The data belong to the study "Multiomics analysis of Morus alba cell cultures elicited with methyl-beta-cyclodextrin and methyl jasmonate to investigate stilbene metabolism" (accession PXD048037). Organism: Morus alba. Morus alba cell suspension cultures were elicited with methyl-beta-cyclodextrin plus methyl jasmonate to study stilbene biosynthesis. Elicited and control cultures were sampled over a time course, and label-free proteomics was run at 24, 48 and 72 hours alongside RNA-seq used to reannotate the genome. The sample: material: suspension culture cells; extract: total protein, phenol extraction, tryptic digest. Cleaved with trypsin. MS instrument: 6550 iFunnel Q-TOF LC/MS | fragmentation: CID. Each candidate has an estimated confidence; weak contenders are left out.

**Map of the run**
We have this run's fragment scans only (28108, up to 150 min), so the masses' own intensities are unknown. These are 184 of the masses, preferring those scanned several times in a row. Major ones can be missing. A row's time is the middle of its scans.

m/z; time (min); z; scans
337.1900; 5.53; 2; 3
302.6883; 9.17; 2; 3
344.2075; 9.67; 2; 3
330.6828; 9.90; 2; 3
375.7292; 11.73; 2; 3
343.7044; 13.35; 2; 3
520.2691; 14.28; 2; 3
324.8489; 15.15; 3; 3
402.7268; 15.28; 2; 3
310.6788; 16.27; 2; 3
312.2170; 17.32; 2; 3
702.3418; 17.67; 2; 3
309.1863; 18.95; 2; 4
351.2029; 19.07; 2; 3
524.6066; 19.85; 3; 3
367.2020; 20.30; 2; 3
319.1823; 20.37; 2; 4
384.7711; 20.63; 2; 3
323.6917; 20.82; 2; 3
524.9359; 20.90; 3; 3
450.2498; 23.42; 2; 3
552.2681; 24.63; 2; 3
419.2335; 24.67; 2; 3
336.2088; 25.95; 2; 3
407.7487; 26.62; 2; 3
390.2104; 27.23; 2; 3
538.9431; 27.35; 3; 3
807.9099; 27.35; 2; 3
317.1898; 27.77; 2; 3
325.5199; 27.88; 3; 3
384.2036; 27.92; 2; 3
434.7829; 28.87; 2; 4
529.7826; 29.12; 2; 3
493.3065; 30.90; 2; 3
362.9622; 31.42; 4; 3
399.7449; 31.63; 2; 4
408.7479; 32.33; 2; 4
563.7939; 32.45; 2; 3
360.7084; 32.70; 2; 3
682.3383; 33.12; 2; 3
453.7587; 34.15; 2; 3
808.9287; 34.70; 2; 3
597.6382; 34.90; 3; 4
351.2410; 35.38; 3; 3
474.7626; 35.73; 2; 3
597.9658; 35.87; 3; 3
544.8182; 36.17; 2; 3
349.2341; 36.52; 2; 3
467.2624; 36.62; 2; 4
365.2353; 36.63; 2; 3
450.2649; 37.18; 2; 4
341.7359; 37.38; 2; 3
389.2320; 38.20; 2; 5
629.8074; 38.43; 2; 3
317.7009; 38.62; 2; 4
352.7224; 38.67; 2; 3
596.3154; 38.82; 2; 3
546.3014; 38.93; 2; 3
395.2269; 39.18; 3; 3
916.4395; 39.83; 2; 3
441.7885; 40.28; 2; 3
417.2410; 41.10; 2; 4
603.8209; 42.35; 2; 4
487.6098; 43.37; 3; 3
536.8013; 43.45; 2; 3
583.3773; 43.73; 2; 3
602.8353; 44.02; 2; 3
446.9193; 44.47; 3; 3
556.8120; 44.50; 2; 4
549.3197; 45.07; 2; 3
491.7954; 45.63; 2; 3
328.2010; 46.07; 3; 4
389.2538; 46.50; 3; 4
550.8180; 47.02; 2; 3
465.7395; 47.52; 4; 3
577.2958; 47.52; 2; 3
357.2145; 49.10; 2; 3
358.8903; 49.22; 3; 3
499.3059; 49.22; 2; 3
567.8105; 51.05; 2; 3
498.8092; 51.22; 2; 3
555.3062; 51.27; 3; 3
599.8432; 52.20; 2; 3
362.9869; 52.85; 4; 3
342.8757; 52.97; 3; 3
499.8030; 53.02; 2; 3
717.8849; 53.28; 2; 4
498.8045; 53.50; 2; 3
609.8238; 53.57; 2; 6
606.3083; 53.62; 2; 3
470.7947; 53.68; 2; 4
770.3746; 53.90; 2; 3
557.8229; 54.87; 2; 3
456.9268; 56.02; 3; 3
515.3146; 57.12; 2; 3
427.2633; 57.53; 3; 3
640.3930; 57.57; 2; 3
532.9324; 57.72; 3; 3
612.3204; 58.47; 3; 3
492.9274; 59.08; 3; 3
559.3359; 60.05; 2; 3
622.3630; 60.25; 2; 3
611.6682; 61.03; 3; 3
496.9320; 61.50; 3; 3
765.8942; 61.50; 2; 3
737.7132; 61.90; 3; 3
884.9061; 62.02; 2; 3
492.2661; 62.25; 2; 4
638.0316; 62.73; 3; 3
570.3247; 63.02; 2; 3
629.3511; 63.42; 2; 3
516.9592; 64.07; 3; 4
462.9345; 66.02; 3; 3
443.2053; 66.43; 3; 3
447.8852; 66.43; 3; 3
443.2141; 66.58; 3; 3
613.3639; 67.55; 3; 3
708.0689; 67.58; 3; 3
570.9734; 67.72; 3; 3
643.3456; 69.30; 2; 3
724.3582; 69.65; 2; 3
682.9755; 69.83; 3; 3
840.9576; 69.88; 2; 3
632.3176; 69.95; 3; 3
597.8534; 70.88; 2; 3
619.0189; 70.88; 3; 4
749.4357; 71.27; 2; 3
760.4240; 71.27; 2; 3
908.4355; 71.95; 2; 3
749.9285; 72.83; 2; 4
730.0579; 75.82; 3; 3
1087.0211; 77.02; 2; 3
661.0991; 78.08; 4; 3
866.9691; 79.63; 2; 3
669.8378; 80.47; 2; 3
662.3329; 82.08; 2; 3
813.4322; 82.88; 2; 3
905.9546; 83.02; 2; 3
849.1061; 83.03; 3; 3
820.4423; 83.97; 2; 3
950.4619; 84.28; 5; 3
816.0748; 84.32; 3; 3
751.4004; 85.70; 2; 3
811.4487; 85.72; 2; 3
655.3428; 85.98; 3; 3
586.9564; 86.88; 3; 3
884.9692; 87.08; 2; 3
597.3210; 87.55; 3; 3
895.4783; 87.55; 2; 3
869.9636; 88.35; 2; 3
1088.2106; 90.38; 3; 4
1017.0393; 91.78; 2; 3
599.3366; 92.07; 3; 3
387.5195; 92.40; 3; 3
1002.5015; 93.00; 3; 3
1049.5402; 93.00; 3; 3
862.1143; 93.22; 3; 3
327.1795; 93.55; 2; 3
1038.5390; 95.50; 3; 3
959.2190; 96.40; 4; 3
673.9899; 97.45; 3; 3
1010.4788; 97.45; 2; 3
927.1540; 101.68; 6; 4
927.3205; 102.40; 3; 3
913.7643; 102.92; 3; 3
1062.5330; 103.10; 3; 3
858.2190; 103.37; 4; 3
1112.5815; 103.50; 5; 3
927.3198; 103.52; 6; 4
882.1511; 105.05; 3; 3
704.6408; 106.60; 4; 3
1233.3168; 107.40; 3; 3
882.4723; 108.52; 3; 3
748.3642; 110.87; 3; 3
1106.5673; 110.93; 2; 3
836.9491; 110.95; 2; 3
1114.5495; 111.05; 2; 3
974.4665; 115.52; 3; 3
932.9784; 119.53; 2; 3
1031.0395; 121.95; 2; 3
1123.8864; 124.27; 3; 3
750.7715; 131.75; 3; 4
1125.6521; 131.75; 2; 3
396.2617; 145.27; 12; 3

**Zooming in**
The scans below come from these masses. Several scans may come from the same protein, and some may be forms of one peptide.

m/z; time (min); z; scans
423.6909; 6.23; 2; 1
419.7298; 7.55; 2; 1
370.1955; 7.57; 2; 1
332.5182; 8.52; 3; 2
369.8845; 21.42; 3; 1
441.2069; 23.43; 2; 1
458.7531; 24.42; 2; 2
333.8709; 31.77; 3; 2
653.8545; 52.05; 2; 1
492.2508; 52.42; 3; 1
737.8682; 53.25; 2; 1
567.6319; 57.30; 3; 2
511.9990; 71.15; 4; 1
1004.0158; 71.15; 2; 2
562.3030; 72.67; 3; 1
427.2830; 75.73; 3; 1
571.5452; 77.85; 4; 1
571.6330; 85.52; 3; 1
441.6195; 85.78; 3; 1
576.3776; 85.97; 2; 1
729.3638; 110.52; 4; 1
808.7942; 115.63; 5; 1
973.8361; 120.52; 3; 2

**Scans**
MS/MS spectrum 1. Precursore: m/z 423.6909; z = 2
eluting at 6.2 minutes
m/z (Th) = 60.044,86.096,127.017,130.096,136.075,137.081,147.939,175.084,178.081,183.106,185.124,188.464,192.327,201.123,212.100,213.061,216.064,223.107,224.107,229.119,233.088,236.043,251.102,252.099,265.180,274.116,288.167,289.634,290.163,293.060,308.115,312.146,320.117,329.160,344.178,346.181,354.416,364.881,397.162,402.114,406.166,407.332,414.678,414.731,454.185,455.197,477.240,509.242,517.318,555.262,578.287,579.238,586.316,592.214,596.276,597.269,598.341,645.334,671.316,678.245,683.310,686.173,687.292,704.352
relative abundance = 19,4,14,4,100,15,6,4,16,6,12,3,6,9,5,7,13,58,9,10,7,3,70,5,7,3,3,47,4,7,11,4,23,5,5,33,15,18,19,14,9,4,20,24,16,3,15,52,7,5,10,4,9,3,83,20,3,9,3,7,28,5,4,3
Assigned peaks: 346.181 [y(4)] | 509.242 [y(5)] | 596.276 [y(6)] | 683.310 [y(7)] | 251.102 [b(2)] | 329.160 [y(4)-NH3] | 289.634 [y(6)-H2O^2] | 233.088 [b(2)-H2O] | 223.107 [a(2)] | 414.678 [precursor-H2O^2] | 60.044 [Imm-S] | 136.075 [Imm-Y]
First choice: YSSYGGGR
Certainty: 0.95
From: Pre-mRNA-splicing factor SF2 (L484_006187, W9S4L6, Morus notabilis)

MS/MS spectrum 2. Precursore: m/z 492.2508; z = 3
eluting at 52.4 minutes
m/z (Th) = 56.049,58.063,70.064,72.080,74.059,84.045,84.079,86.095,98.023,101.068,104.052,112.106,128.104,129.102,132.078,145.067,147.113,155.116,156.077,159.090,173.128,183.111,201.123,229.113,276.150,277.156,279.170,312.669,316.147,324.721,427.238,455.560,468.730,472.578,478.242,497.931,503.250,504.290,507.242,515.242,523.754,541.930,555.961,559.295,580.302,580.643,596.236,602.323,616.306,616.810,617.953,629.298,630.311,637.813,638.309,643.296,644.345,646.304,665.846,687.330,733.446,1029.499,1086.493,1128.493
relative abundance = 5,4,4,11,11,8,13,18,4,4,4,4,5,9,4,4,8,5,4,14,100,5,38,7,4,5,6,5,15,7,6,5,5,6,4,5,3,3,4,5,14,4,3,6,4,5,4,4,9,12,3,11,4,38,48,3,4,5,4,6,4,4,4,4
Assigned peaks: 147.113 [y(1)] | 74.059 [y(1)^2] | 276.150 [y(2)] | 523.754 [y(7)^2] | 580.302 [y(8)^2] | 637.813 [y(9)^2] | 201.123 [b(2)] | 316.147 [b(3)] | 129.102 [y(1)-H2O] | 1029.499 [y(7)-NH3] | 515.242 [y(7)-NH3^2] | 629.298 [y(9)-NH3^2] | 183.111 [b(2)-H2O] | 173.128 [a(2)] | 72.080 [Imm-V] | 84.045 [Imm-E-H2O] | 86.095 [Imm-L/I] | 159.090 [Imm-W] | 638.309 [y(9)^2 13C]
First choice: TVDLWK(carb)EHFEK
Certainty: 0.65
Close rivals: TVDLWKEHFEK(carb) 0.10
Same sequence; the site is what is uncertain.
From: Thioredoxin H-type 1 (L484_021898, W9S3Z3, Morus notabilis), if the peptide is right

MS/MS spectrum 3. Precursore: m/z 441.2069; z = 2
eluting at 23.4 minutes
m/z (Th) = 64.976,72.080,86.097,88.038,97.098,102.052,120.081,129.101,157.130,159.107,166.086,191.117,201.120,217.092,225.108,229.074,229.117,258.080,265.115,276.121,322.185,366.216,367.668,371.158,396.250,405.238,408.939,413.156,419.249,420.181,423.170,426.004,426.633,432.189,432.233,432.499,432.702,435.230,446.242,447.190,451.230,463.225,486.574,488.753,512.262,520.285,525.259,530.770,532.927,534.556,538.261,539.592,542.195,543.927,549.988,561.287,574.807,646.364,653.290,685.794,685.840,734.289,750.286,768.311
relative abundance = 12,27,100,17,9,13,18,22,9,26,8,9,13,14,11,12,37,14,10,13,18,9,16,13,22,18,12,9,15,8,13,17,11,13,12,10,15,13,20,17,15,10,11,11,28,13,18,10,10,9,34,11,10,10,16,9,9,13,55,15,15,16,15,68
Assigned peaks: 322.185 [y(2)] | 451.230 [y(3)] | 538.261 [y(4)] | 653.290 [y(5)] | 768.311 [y(6)] | 229.117 [b(2)] | 201.120 [a(2)] | 86.097 [Imm-L/I] | 88.038 [Imm-D] | 120.081 [Imm-F]
First choice: LDDSEFR
Certainty: 0.99
From: Pre-mRNA-splicing factor SF2 (L484_006187, W9S4L6, Morus notabilis)

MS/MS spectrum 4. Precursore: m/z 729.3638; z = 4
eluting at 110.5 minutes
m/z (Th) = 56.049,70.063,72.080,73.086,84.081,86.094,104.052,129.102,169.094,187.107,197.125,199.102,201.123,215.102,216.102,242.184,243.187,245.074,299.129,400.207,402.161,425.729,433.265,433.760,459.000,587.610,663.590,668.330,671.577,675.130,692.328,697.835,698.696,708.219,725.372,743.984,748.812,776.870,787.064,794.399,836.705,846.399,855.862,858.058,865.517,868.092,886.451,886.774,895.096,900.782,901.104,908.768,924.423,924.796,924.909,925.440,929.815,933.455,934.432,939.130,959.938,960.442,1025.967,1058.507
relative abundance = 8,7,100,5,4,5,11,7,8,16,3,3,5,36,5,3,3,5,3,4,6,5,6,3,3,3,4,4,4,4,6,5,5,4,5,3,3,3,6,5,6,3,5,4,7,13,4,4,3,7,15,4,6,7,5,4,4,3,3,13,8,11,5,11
Assigned peaks: 865.517 [y(7)] | 433.265 [y(7)^2] | 960.442 [y(16)^2] | 1058.507 [y(18)^2] | 900.782 [y(23)^3] | 939.130 [y(24)^3] | 215.102 [b(2)] | 400.207 [b(7)^2] | 924.423 [b(16)^2] | 959.938 [b(17)^2] | 129.102 [y(1)-H2O] | 242.184 [y(2)-H2O] | 187.107 [a(2)] | 70.063 [Imm-P] | 72.080 [Imm-V] | 84.081 [Imm-K-NH3] | 86.094 [Imm-L/I] | 104.052 [Imm-M]
First choice: VDVDELKPVAAEWEVEAMPTFLFLK with a calcium ion in place of two protons (+37.947 Da); the site is not settled
Certainty: 0.40
From: Thioredoxin H-type 1 (L484_021898, W9S3Z3, Morus notabilis), if the peptide is right

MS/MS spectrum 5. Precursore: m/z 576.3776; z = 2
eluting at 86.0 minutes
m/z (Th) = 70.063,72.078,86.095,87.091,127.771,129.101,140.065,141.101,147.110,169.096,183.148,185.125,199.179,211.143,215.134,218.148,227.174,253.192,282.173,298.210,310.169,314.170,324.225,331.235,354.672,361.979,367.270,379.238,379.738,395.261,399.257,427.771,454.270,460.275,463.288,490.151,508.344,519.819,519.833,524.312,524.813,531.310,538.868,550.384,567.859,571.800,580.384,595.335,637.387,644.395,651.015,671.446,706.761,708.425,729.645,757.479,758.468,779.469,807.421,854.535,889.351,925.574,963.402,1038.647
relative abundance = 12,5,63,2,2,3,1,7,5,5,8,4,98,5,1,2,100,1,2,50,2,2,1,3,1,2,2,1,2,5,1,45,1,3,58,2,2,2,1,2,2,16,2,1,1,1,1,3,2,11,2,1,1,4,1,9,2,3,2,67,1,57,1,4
Assigned peaks: 147.110 [y(1)] | 218.148 [y(2)] | 331.235 [y(3)] | 460.275 [y(4)] | 531.310 [y(5)] | 644.395 [y(6)] | 757.479 [y(7)] | 379.238 [y(7)^2] | 854.535 [y(8)] | 427.771 [y(8)^2] | 925.574 [y(9)] | 463.288 [y(9)^2] | 1038.647 [y(10)] | 519.833 [y(10)^2] | 227.174 [b(2)] | 298.210 [b(3)] | 395.261 [b(4)] | 508.344 [b(5)] | 129.101 [y(1)-H2O] | 199.179 [a(2)] | 367.270 [a(4)] | 567.859 [precursor-NH3^2] | 141.101 [internal-AP-CO] | 169.096 [internal-AP] | 183.148 [internal-PI-CO] | 211.143 [internal-PI] | 314.170 [internal-LAE] | 324.225 [internal-PIL] | 637.387 [internal-PILAEL] | 70.063 [Imm-P] | 86.095 [Imm-L/I]
First choice: LIAPILAELAK
Certainty: 0.99
From: Thioredoxin H-type 1 (L484_021898, W9S3Z3, Morus notabilis)

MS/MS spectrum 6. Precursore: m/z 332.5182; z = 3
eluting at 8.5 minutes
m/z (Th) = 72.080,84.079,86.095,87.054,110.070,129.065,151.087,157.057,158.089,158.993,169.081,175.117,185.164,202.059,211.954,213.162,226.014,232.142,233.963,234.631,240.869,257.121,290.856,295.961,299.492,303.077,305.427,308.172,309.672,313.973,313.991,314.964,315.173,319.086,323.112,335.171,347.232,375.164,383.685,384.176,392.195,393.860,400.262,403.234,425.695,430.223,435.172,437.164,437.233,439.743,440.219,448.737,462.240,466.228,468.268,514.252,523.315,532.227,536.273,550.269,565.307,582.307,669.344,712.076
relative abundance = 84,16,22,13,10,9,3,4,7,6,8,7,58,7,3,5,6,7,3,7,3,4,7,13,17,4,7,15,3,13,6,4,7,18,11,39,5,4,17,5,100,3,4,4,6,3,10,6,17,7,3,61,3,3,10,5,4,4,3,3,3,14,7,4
Assigned peaks: 175.117 [y(1)] | 232.142 [y(2)] | 468.268 [y(4)] | 582.307 [y(6)] | 669.344 [y(7)] | 335.171 [y(7)^2] | 392.195 [y(8)^2] | 448.737 [y(9)^2] | 299.492 [y(9)^3] | 213.162 [b(2)] | 383.685 [y(8)-NH3^2] | 440.219 [y(9)-NH3^2] | 185.164 [a(2)] | 72.080 [Imm-V] | 86.095 [Imm-L/I] | 87.054 [Imm-N] | 110.070 [Imm-H]
First choice: VLNSGGHVGR
Certainty: 0.99
From: Uncharacterized protein (L484_006162, W9QSU9, Morus notabilis)

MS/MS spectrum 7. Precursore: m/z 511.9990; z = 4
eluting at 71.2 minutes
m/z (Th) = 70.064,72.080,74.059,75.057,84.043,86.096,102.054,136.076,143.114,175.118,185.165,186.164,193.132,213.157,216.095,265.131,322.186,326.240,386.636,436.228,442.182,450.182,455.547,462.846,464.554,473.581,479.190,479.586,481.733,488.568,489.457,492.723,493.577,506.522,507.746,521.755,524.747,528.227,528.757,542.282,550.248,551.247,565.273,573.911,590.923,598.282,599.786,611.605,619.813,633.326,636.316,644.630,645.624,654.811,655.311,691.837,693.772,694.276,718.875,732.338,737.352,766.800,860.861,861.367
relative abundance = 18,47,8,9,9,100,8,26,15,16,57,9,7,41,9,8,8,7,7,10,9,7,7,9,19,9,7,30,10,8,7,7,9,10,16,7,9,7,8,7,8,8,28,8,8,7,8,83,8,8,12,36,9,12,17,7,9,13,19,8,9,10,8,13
Assigned peaks: 175.118 [y(1)] | 322.186 [y(2)] | 436.228 [y(3)] | 565.273 [y(4)] | 636.316 [y(5)] | 737.352 [y(6)] | 481.733 [y(8)^2] | 693.772 [y(12)^2] | 213.157 [b(2)] | 326.240 [b(3)] | 766.800 [y(13)-NH3^2] | 185.165 [a(2)] | 507.746 [precursor-NH3^4] | 70.064 [Imm-P] | 72.080 [Imm-V] | 74.059 [Imm-T] | 84.043 [Imm-E-H2O] | 86.096 [Imm-L/I] | 102.054 [Imm-E] | 136.076 [Imm-Y] | 694.276 [y(12)^2 13C]
First choice: IVIGLYGDDVPQTAENFR and a calcium ion in place of two protons (+37.947 Da), position not fixed by the fragments
Certainty: 0.90
From: Peptidyl-prolyl cis-trans isomerase (L484_017475, W9QW97, Morus notabilis)

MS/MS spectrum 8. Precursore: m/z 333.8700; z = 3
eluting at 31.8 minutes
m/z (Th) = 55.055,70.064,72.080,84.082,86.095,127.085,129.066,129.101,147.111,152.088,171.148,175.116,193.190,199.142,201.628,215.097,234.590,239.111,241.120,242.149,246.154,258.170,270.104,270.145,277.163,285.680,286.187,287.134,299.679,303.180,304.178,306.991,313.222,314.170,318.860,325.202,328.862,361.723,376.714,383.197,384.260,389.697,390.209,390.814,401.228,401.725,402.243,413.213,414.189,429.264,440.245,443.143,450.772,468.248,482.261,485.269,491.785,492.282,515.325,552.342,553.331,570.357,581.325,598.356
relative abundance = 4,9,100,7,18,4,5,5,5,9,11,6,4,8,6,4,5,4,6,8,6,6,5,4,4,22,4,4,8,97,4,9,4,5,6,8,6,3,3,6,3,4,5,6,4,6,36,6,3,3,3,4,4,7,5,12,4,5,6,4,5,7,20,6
Assigned peaks: none
First choice: no peptide assigned

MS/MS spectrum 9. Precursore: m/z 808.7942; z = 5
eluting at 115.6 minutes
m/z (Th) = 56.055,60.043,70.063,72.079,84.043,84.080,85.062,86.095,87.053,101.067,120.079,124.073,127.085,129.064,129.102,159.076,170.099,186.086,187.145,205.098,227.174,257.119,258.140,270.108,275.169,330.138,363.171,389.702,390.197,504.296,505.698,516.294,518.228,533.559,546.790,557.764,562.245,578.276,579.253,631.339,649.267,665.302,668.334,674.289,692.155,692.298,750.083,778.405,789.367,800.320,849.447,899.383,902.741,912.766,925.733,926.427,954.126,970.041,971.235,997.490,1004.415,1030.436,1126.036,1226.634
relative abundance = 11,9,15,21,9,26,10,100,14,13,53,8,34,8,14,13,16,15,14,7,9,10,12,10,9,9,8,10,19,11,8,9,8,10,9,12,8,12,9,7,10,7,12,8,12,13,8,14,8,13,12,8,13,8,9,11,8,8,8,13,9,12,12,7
Assigned peaks: none
First choice: no peptide assigned

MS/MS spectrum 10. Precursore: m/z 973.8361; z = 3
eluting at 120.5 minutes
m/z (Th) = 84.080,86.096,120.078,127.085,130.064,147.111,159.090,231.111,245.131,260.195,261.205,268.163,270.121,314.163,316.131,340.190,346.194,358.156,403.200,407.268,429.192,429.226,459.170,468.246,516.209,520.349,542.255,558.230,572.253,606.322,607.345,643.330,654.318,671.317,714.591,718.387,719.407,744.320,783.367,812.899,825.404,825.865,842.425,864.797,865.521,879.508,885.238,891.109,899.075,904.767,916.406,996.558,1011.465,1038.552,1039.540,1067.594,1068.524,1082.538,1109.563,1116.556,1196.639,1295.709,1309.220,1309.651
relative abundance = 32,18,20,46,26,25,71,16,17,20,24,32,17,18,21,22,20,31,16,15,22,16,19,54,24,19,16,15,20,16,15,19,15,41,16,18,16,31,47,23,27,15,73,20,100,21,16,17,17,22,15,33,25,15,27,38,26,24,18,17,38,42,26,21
Assigned peaks: 147.111 [y(1)] | 260.195 [y(2)] | 407.268 [y(3)] | 520.349 [y(4)] | 865.521 [y(7)] | 996.558 [y(8)] | 1067.594 [y(9)] | 1196.639 [y(10)] | 1295.709 [y(11)] | 1039.540 [y(18)^2] | 429.192 [b(4)] | 558.230 [b(5)] | 671.317 [b(6)] | 842.425 [b(7)] | 1038.552 [b(9)] | 1109.563 [b(10)] | 1309.651 [b(12)] | 812.899 [b(14)^2] | 1116.556 [y(19)-NH3^2] | 825.404 [b(7)-NH3] | 643.330 [a(6)] | 268.163 [internal-PVA] | 316.131 [internal-EW] | 459.170 [internal-DVDE] | 468.246 [internal-PVAAE] | 516.209 [internal-AEWE] | 719.407 [internal-PTFLFL] | 84.080 [Imm-K-NH3] | 86.096 [Imm-L/I] | 120.078 [Imm-F] | 159.090 [Imm-W]
First choice: VDVDELK(carb)PVAAEWEVEAMPTFLFLK
Certainty: 0.90
From: Thioredoxin H-type 1 (L484_021898, W9S3Z3, Morus notabilis)

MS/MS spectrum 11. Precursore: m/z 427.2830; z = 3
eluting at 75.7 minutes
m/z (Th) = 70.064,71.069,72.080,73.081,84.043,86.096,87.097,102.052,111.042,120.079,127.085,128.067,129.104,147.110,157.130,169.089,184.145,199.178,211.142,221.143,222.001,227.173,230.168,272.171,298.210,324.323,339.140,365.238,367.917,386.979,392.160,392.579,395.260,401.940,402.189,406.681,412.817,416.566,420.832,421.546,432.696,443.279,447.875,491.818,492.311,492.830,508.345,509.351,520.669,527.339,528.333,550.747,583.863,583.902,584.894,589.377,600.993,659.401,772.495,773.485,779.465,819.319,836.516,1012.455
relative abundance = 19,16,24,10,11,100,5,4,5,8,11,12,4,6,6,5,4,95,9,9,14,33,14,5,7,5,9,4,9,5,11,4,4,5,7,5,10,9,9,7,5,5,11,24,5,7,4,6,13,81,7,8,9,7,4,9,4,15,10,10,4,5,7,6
Compared with scan 5, this peptide measures about 128.09 Da heavier. Recurring here: scan 5's b(2), b(3), b(4), b(5) and y(1). Shifted by that mass, divided by the ion's charge: that scan's y(5) to 659.401 (y(6) here), y(6) to 772.495 (y(7) here), y(8)^2 to 491.818 (y(9)^2 here), y(9)^2 to 527.339 (y(10)^2 here), y(10)^2 to 583.863 (y(11)^2 here).
Assigned peaks: 147.110 [y(1)] | 230.168 [y(4)^2] | 659.401 [y(6)] | 772.495 [y(7)] | 491.818 [y(9)^2] | 527.339 [y(10)^2] | 583.863 [y(11)^2] | 227.173 [b(2)] | 298.210 [b(3)] | 395.260 [b(4)] | 508.345 [b(5)] | 199.178 [a(2)] | 211.142 [internal-PI] | 70.064 [Imm-P] | 84.043 [Imm-E-H2O] | 86.096 [Imm-L/I] | 87.097 [Imm-L/I 13C]
First choice: LIAPILAELAKK
Certainty: 0.99
From: Thioredoxin H-type 1 (L484_021898, W9S3Z3, Morus notabilis)

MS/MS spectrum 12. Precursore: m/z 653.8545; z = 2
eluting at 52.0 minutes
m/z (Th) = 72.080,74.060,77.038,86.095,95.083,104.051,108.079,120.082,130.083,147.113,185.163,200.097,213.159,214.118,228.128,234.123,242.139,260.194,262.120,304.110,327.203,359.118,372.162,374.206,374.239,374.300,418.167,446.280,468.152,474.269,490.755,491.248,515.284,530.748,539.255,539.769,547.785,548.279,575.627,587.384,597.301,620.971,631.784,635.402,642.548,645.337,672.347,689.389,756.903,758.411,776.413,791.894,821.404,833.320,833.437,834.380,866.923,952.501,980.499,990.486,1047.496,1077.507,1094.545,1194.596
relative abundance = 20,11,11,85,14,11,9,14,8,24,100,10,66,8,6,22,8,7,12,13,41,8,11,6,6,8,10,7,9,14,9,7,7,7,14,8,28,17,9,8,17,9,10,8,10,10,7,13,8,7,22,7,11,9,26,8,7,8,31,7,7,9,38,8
Assigned peaks: 147.113 [y(1)] | 260.194 [y(2)] | 374.239 [y(3)] | 689.389 [y(6)] | 776.413 [y(7)] | 833.437 [y(8)] | 980.499 [y(9)] | 490.755 [y(9)^2] | 1094.545 [y(10)] | 547.785 [y(10)^2] | 597.301 [y(11)^2] | 213.159 [b(2)] | 327.203 [b(3)] | 474.269 [b(4)] | 1047.496 [b(10)] | 672.347 [y(6)-NH3] | 758.411 [y(7)-H2O] | 1077.507 [y(10)-NH3] | 539.255 [y(10)-NH3^2] | 185.163 [a(2)] | 645.337 [precursor-NH3^2] | 214.118 [internal-VN] | 234.123 [internal-NF-CO] | 262.120 [internal-NF] | 72.080 [Imm-V] | 74.060 [Imm-T] | 86.095 [Imm-L/I] | 120.082 [Imm-F]
First choice: IVNFGSDTVNLK
Certainty: 0.99
From: non-reducing end alpha-L-arabinofuranosidase (L484_027934, W9SI03, Morus notabilis)

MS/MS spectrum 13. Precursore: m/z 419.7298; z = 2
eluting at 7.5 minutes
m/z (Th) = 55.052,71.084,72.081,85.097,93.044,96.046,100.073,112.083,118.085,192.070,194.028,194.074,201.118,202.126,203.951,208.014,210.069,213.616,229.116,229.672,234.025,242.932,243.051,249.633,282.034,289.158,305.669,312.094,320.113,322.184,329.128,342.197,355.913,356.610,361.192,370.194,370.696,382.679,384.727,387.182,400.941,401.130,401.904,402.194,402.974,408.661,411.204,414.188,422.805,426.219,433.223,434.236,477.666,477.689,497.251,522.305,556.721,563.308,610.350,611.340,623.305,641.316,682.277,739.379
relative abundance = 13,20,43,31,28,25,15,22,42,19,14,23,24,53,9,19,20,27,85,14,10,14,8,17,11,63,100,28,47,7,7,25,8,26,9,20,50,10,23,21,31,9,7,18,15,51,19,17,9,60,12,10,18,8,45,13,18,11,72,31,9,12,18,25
Assigned peaks: 289.158 [y(3)] | 426.219 [y(4)] | 213.616 [y(4)^2] | 497.251 [y(5)] | 610.350 [y(6)] | 305.669 [y(6)^2] | 739.379 [y(7)] | 370.194 [y(7)^2] | 229.116 [b(2)] | 342.197 [b(3)] | 361.192 [y(7)-H2O^2] | 201.118 [a(2)] | 322.184 [internal-LAH] | 72.081 [Imm-V]
First choice: VELAHGGR
Certainty: 0.95
From: Pre-mRNA-splicing factor SF2 (L484_006187, W9S4L6, Morus notabilis)

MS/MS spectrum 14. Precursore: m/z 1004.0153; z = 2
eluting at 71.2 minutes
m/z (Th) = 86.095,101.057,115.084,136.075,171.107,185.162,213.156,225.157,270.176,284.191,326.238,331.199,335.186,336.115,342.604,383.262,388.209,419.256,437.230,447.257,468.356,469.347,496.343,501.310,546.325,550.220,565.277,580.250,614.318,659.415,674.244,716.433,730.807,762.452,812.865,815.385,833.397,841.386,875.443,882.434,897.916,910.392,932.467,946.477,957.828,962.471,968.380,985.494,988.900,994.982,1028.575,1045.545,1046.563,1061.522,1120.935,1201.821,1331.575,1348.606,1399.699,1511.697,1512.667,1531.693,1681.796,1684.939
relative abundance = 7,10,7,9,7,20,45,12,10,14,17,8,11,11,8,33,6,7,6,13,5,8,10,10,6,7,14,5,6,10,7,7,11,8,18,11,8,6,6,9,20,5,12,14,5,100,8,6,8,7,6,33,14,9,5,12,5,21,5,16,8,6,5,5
Compared with scan 7, this peptide measures about 37.95 Da lighter. Recurring here: scan 7's b(2), b(3) and y(4).
Assigned peaks: 565.277 [y(4)] | 962.471 [y(8)] | 1061.522 [y(9)] | 1348.606 [y(12)] | 1511.697 [y(13)] | 812.865 [y(14)^2] | 1681.796 [y(15)] | 841.386 [y(15)^2] | 897.916 [y(16)^2] | 213.156 [b(2)] | 326.238 [b(3)] | 383.262 [b(4)] | 496.343 [b(5)] | 659.415 [b(6)] | 716.433 [b(7)] | 946.477 [b(9)] | 1045.545 [b(10)] | 1331.575 [y(12)-NH3] | 185.162 [a(2)] | 994.982 [precursor-H2O^2] | 270.176 [internal-VIG] | 336.115 [internal-YGD] | 447.257 [internal-IGLY] | 86.095 [Imm-L/I] | 136.075 [Imm-Y]
First choice: IVIGLYGDDVPQTAENFR
Certainty: 0.99
From: Peptidyl-prolyl cis-trans isomerase (L484_017475, W9QW97, Morus notabilis)

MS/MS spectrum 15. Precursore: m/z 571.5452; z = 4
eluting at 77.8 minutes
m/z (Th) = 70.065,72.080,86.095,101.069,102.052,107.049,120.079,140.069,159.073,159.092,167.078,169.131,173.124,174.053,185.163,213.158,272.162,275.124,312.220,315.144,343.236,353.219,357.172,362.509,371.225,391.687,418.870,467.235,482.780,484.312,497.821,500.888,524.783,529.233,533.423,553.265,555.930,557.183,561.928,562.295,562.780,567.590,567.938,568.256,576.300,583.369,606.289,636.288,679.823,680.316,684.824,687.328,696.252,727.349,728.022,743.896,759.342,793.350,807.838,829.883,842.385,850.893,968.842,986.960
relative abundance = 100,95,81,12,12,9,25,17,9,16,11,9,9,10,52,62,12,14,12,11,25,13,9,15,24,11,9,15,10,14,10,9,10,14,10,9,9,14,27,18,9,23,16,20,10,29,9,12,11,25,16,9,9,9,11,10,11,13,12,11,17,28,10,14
Assigned peaks: none
First choice: none found

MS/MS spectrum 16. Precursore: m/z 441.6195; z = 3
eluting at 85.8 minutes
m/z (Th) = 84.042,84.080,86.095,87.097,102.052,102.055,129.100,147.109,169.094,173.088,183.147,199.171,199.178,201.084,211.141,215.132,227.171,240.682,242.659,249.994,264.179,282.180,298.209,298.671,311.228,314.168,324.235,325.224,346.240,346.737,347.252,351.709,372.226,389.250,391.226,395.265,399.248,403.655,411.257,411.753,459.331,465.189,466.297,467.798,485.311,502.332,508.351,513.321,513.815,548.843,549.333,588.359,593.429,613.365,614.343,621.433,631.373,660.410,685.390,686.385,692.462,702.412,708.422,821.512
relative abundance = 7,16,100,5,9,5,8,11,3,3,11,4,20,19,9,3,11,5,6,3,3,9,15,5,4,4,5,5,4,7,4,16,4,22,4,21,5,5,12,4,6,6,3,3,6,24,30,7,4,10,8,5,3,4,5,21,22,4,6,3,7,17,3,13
Against scan 11, the neutral mass is about 43.01 Da heavier. Shared peaks include that scan's b(2), b(3), b(4) and b(5). Moved by the same mass, divided by the ion's charge: scan 11's y(6) to 702.412, y(9)^2 to 513.321, y(10)^2 to 548.843.
Assigned peaks: 389.250 [y(3)] | 502.332 [y(4)] | 631.373 [y(5)] | 702.412 [y(6)] | 351.709 [y(6)^2] | 513.321 [y(9)^2] | 548.843 [y(10)^2] | 227.171 [b(2)] | 298.209 [b(3)] | 395.265 [b(4)] | 508.351 [b(5)] | 621.433 [b(6)] | 692.462 [b(7)] | 821.512 [b(8)] | 129.100 [y(1)-H2O] | 372.226 [y(3)-NH3] | 485.311 [y(4)-NH3] | 613.365 [y(5)-H2O] | 614.343 [y(5)-NH3] | 685.390 [y(6)-NH3] | 399.248 [y(7)-H2O^2] | 199.178 [a(2)] | 282.180 [internal-IAP] | 314.168 [internal-LAE] | 84.080 [Imm-K-NH3] | 86.095 [Imm-L/I] | 102.055 [Imm-E]
First choice: LIAPILAELAK(carb)K
Certainty: 0.85
From: Thioredoxin H-type 1 (L484_021898, W9S3Z3, Morus notabilis)

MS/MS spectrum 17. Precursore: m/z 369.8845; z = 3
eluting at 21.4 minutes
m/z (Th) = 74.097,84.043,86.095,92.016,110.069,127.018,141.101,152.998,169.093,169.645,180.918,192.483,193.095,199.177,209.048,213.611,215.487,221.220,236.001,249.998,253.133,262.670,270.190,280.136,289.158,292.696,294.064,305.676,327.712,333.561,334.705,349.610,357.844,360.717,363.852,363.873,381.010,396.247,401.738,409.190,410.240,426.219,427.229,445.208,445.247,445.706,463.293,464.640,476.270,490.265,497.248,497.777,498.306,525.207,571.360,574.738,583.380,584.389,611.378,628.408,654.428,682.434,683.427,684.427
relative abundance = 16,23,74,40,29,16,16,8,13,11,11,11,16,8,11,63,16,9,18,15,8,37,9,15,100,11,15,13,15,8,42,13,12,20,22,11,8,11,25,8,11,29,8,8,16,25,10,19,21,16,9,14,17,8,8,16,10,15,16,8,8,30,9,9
Compared with scan 13, this peptide measures about 269.19 Da heavier. Recurring here: scan 13's y(3), y(4), y(4)^2, y(5) and y(6)^2. Moved by the same mass: that scan's b(2) to 498.306 (b(4) here), b(3) to 611.378 (b(5) here).
Assigned peaks: 289.158 [y(3)] | 426.219 [y(4)] | 213.611 [y(4)^2] | 497.248 [y(5)] | 305.676 [y(6)^2] | 497.777 [y(9)^2] | 270.190 [b(2)] | 498.306 [b(4)] | 611.378 [b(5)] | 682.434 [b(6)] | 410.240 [b(7)^2] | 409.190 [y(4)-NH3] | 401.738 [b(7)-NH3^2] | 654.428 [a(6)] | 363.873 [precursor-H2O^3] | 84.043 [Imm-E-H2O] | 86.095 [Imm-L/I] | 110.069 [Imm-H]
First choice: LRVELAHGGR
Certainty: 0.99
From: Pre-mRNA-splicing factor SF2 (L484_006187, W9S4L6, Morus notabilis)

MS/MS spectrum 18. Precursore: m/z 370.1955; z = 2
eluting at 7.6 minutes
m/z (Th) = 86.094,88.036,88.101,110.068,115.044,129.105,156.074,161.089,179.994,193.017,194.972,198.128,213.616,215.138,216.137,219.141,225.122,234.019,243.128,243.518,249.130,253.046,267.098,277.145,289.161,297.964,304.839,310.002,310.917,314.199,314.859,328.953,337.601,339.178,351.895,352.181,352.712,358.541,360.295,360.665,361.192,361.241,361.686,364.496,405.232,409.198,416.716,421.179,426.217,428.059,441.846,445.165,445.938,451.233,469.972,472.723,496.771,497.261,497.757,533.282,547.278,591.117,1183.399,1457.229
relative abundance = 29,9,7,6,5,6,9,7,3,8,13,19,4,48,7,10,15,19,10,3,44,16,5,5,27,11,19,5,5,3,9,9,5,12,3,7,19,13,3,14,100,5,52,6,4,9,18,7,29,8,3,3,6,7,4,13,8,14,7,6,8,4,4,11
Relative to scan 13, the neutral mass is about 99.07 Da lighter. Shared peaks include scan 13's y(3), y(4), y(4)^2 and y(5).
Assigned peaks: 289.161 [y(3)] | 426.217 [y(4)] | 213.616 [y(4)^2] | 497.261 [y(5)] | 249.130 [y(5)^2] | 451.233 [b(4)] | 409.198 [y(4)-NH3] | 225.122 [b(2)-H2O] | 215.138 [a(2)] | 361.192 [precursor-H2O^2] | 361.686 [precursor-NH3^2] | 86.094 [Imm-L/I] | 110.068 [Imm-H]
First choice: ELAHGGR
Certainty: 0.75
From: Pre-mRNA-splicing factor SF2 (L484_006187, W9S4L6, Morus notabilis), if the peptide is right

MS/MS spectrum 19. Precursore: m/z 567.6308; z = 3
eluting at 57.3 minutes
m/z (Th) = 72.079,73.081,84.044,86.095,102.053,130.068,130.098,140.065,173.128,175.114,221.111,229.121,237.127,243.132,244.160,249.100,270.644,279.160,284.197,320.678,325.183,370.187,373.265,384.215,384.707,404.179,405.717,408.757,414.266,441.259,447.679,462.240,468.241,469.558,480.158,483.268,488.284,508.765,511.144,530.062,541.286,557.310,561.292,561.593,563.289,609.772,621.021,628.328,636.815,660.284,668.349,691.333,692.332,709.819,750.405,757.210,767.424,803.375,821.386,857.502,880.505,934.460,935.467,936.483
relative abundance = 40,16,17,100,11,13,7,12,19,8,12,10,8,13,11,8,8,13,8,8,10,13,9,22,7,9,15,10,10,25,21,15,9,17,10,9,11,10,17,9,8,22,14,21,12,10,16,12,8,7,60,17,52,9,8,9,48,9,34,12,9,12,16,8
Assigned peaks: 488.284 [y(4)] | 692.332 [y(6)] | 821.386 [y(7)] | 934.460 [y(8)] | 483.268 [b(4)] | 668.349 [b(6)] | 767.424 [b(7)] | 384.215 [b(7)^2] | 880.505 [b(8)] | 803.375 [y(7)-H2O] | 508.765 [y(9)-NH3^2] | 750.405 [b(7)-NH3] | 243.132 [internal-LE] | 72.079 [Imm-V] | 84.044 [Imm-E-H2O] | 86.095 [Imm-L/I]
First choice: HVVFGQVLEGM(ox)DVVR
Certainty: 0.90
From: Peptidyl-prolyl cis-trans isomerase (L484_017475, W9QW97, Morus notabilis)

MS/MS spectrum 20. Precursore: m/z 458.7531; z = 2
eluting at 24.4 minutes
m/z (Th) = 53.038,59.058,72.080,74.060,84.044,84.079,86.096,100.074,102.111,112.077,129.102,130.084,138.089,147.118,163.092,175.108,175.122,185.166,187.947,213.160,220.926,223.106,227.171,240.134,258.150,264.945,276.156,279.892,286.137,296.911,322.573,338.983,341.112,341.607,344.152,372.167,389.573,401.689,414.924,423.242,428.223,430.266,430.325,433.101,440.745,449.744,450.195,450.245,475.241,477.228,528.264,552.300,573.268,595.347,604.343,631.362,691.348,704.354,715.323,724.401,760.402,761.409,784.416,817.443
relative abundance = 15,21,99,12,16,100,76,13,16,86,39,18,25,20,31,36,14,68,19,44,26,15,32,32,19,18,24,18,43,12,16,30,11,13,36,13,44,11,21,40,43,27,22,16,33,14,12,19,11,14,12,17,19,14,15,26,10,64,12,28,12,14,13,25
Assigned peaks: 276.156 [y(2)] | 631.362 [y(5)] | 760.402 [y(6)] | 286.137 [b(2)] | 528.264 [b(4)] | 130.084 [y(1)-NH3] | 129.102 [a(1)] | 449.744 [precursor-H2O^2] | 84.044 [Imm-E-H2O] | 84.079 [Imm-K-NH3] | 86.096 [Imm-L/I]
First choice: K(fo)EELLEK
Certainty: 0.35
From: Thioredoxin H-type 1 (L484_021898, W9S3Z3, Morus notabilis), if the peptide is right

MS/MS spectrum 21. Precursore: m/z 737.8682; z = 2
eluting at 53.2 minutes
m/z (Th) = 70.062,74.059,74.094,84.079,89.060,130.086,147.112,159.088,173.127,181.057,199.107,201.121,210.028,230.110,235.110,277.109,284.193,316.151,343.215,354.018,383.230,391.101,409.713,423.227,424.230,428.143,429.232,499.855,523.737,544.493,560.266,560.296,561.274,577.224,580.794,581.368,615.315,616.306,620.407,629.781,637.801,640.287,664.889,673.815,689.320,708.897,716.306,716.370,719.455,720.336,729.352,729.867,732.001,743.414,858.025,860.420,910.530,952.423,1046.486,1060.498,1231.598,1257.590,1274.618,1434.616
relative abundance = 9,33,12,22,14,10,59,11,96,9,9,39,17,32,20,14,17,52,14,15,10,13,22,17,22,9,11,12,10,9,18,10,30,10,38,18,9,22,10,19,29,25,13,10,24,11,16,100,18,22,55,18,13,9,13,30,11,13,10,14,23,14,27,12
Assigned peaks: 147.112 [y(1)] | 423.227 [y(3)] | 689.320 [y(5)] | 860.420 [y(6)] | 1046.486 [y(7)] | 1274.618 [y(9)] | 637.801 [y(9)^2] | 201.121 [b(2)] | 316.151 [b(3)] | 429.232 [b(4)] | 615.315 [b(5)] | 130.086 [y(1)-NH3] | 1257.590 [y(9)-NH3] | 74.059 [a(1)] | 173.127 [a(2)] | 729.352 [precursor-NH3^2] | 84.079 [Imm-K-NH3] | 159.088 [Imm-W]
First choice: TVDLWK(carb)EHFEK
Certainty: 0.90
From: Thioredoxin H-type 1 (L484_021898, W9S3Z3, Morus notabilis)

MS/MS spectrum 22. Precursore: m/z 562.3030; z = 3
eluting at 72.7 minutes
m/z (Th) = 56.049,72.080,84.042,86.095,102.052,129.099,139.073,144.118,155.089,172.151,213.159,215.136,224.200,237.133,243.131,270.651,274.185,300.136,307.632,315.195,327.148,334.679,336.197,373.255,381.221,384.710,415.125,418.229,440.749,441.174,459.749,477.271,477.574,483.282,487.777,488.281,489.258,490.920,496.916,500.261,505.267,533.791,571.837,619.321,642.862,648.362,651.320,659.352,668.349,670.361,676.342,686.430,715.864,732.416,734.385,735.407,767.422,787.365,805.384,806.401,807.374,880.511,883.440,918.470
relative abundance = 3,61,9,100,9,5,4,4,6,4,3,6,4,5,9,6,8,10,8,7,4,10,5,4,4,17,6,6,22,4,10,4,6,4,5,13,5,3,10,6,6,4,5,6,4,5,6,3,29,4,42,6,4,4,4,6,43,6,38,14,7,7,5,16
Relative to scan 19, the neutral mass is about 15.98 Da lighter. Shared peaks include that scan's b(6), b(7), b(8) and y(4). Moved by the same mass: that scan's y(6) to 676.342, y(7) to 805.384, y(8) to 918.470.
Assigned peaks: 274.185 [y(2)] | 373.255 [y(3)] | 488.281 [y(4)] | 619.321 [y(5)] | 676.342 [y(6)] | 805.384 [y(7)] | 918.470 [y(8)] | 237.133 [b(2)] | 336.197 [b(3)] | 270.651 [b(5)^2] | 668.349 [b(6)] | 334.679 [b(6)^2] | 767.422 [b(7)] | 880.511 [b(8)] | 440.749 [b(8)^2] | 533.791 [b(10)^2] | 787.365 [y(7)-H2O] | 500.261 [y(9)-H2O^2] | 651.320 [b(6)-NH3] | 213.159 [internal-VL] | 215.136 [internal-LE-CO] | 243.131 [internal-LE] | 72.080 [Imm-V] | 86.095 [Imm-L/I]
First choice: HVVFGQVLEGMDVVR
Certainty: 0.99
From: Peptidyl-prolyl cis-trans isomerase (L484_017475, W9QW97, Morus notabilis)

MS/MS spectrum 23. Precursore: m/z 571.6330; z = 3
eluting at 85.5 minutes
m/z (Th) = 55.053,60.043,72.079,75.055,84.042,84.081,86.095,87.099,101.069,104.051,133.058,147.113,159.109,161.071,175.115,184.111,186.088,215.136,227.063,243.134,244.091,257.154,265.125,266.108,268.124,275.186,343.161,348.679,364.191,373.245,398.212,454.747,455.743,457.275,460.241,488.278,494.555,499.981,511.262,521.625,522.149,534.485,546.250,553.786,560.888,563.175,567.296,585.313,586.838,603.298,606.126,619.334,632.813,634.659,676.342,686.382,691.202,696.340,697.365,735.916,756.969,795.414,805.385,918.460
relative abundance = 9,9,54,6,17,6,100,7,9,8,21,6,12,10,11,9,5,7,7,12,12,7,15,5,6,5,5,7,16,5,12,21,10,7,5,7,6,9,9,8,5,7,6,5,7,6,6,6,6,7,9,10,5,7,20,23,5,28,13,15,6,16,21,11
Compared with scan 22, the neutral mass is about 27.99 Da heavier. Recurring here: that scan's y(4), y(5), y(6), y(7) and y(8). Moved by the same mass, divided by the ion's charge: scan 22's b(2) to 265.125, b(3) to 364.191, b(6) to 696.340, b(6)^2 to 348.679, b(7) to 795.414.
Assigned peaks: 175.115 [y(1)] | 488.278 [y(4)] | 619.334 [y(5)] | 676.342 [y(6)] | 805.385 [y(7)] | 918.460 [y(8)] | 265.125 [b(2)] | 364.191 [b(3)] | 511.262 [b(4)] | 696.340 [b(6)] | 348.679 [b(6)^2] | 795.414 [b(7)] | 398.212 [b(7)^2] | 454.747 [b(8)^2] | 257.154 [y(2)-NH3] | 72.079 [Imm-V] | 84.042 [Imm-E-H2O] | 86.095 [Imm-L/I] | 101.069 [Imm-Q] | 104.051 [Imm-M] | 87.099 [Imm-L/I 13C]
First choice: (fo)-HVVFGQVLEGMDVVR
Certainty: 0.75
From: Peptidyl-prolyl cis-trans isomerase (L484_017475, W9QW97, Morus notabilis), if the peptide is right

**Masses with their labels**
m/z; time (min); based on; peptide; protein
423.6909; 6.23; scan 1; YSSYGGGR; Pre-mRNA-splicing factor SF2 (W9S4L6)
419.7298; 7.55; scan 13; VELAHGGR; Pre-mRNA-splicing factor SF2 (W9S4L6)
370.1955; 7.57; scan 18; ELAHGGR (uncertain); Pre-mRNA-splicing factor SF2 (W9S4L6), if the peptide is right
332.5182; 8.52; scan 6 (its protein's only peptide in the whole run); VLNSGGHVGR; Uncharacterized protein (W9QSU9) (rests on one peptide)
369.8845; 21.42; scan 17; LRVELAHGGR; Pre-mRNA-splicing factor SF2 (W9S4L6)
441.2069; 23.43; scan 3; LDDSEFR; Pre-mRNA-splicing factor SF2 (W9S4L6)
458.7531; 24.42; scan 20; K(fo)EELLEK (only a guess); Thioredoxin H-type 1 (W9S3Z3), if the peptide is right
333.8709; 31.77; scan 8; unassigned; -
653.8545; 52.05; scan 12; IVNFGSDTVNLK; non-reducing end alpha-L-arabinofuranosidase (W9SI03)
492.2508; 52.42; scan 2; TVDLWK(carb)EHFEK (uncertain); Thioredoxin H-type 1 (W9S3Z3), if the peptide is right
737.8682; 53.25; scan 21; TVDLWK(carb)EHFEK; Thioredoxin H-type 1 (W9S3Z3)
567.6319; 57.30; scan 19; HVVFGQVLEGM(ox)DVVR; Peptidyl-prolyl cis-trans isomerase (W9QW97)
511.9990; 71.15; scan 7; IVIGLYGDDVPQTAENFR + a calcium ion in place of two protons (+37.947 Da) (site open); Peptidyl-prolyl cis-trans isomerase (W9QW97)
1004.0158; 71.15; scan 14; IVIGLYGDDVPQTAENFR; Peptidyl-prolyl cis-trans isomerase (W9QW97)
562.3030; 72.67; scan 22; HVVFGQVLEGMDVVR; Peptidyl-prolyl cis-trans isomerase (W9QW97)
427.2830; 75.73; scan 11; LIAPILAELAKK; Thioredoxin H-type 1 (W9S3Z3)
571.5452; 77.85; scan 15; unassigned; -
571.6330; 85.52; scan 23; (fo)-HVVFGQVLEGMDVVR (uncertain); Peptidyl-prolyl cis-trans isomerase (W9QW97), if the peptide is right
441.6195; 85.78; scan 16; LIAPILAELAK(carb)K; Thioredoxin H-type 1 (W9S3Z3)
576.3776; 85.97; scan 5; LIAPILAELAK; Thioredoxin H-type 1 (W9S3Z3)
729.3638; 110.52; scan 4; VDVDELKPVAAEWEVEAMPTFLFLK + a calcium ion in place of two protons (+37.947 Da) (site open) (only a guess); Thioredoxin H-type 1 (W9S3Z3), if the peptide is right
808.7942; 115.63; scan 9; unassigned; -
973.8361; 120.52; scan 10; VDVDELK(carb)PVAAEWEVEAMPTFLFLK; Thioredoxin H-type 1 (W9S3Z3)

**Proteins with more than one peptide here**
- Scans 1, 3, 13 and 17: 4 peptides of Pre-mRNA-splicing factor SF2 (L484_006187, W9S4L6, Morus notabilis). These scans cover residues 75-84, 93-100 and 169-175 of its 389 residues. Scan 18 may belong here too.
- Scans 5, 10, 11, 16 and 21: 4 peptides of Thioredoxin H-type 1 (L484_021898, W9S3Z3, Morus notabilis). These scans cover residues 71-81, 103-114 and 123-147 of its 174 residues. Scans 2, 4 and 20 may belong here too.
- Scans 7, 14, 19 and 22: 2 peptides of Peptidyl-prolyl cis-trans isomerase (L484_017475, W9QW97, Morus notabilis). These scans cover residues 113-130 and 219-233 of its 261 residues. Scan 23 may belong here too.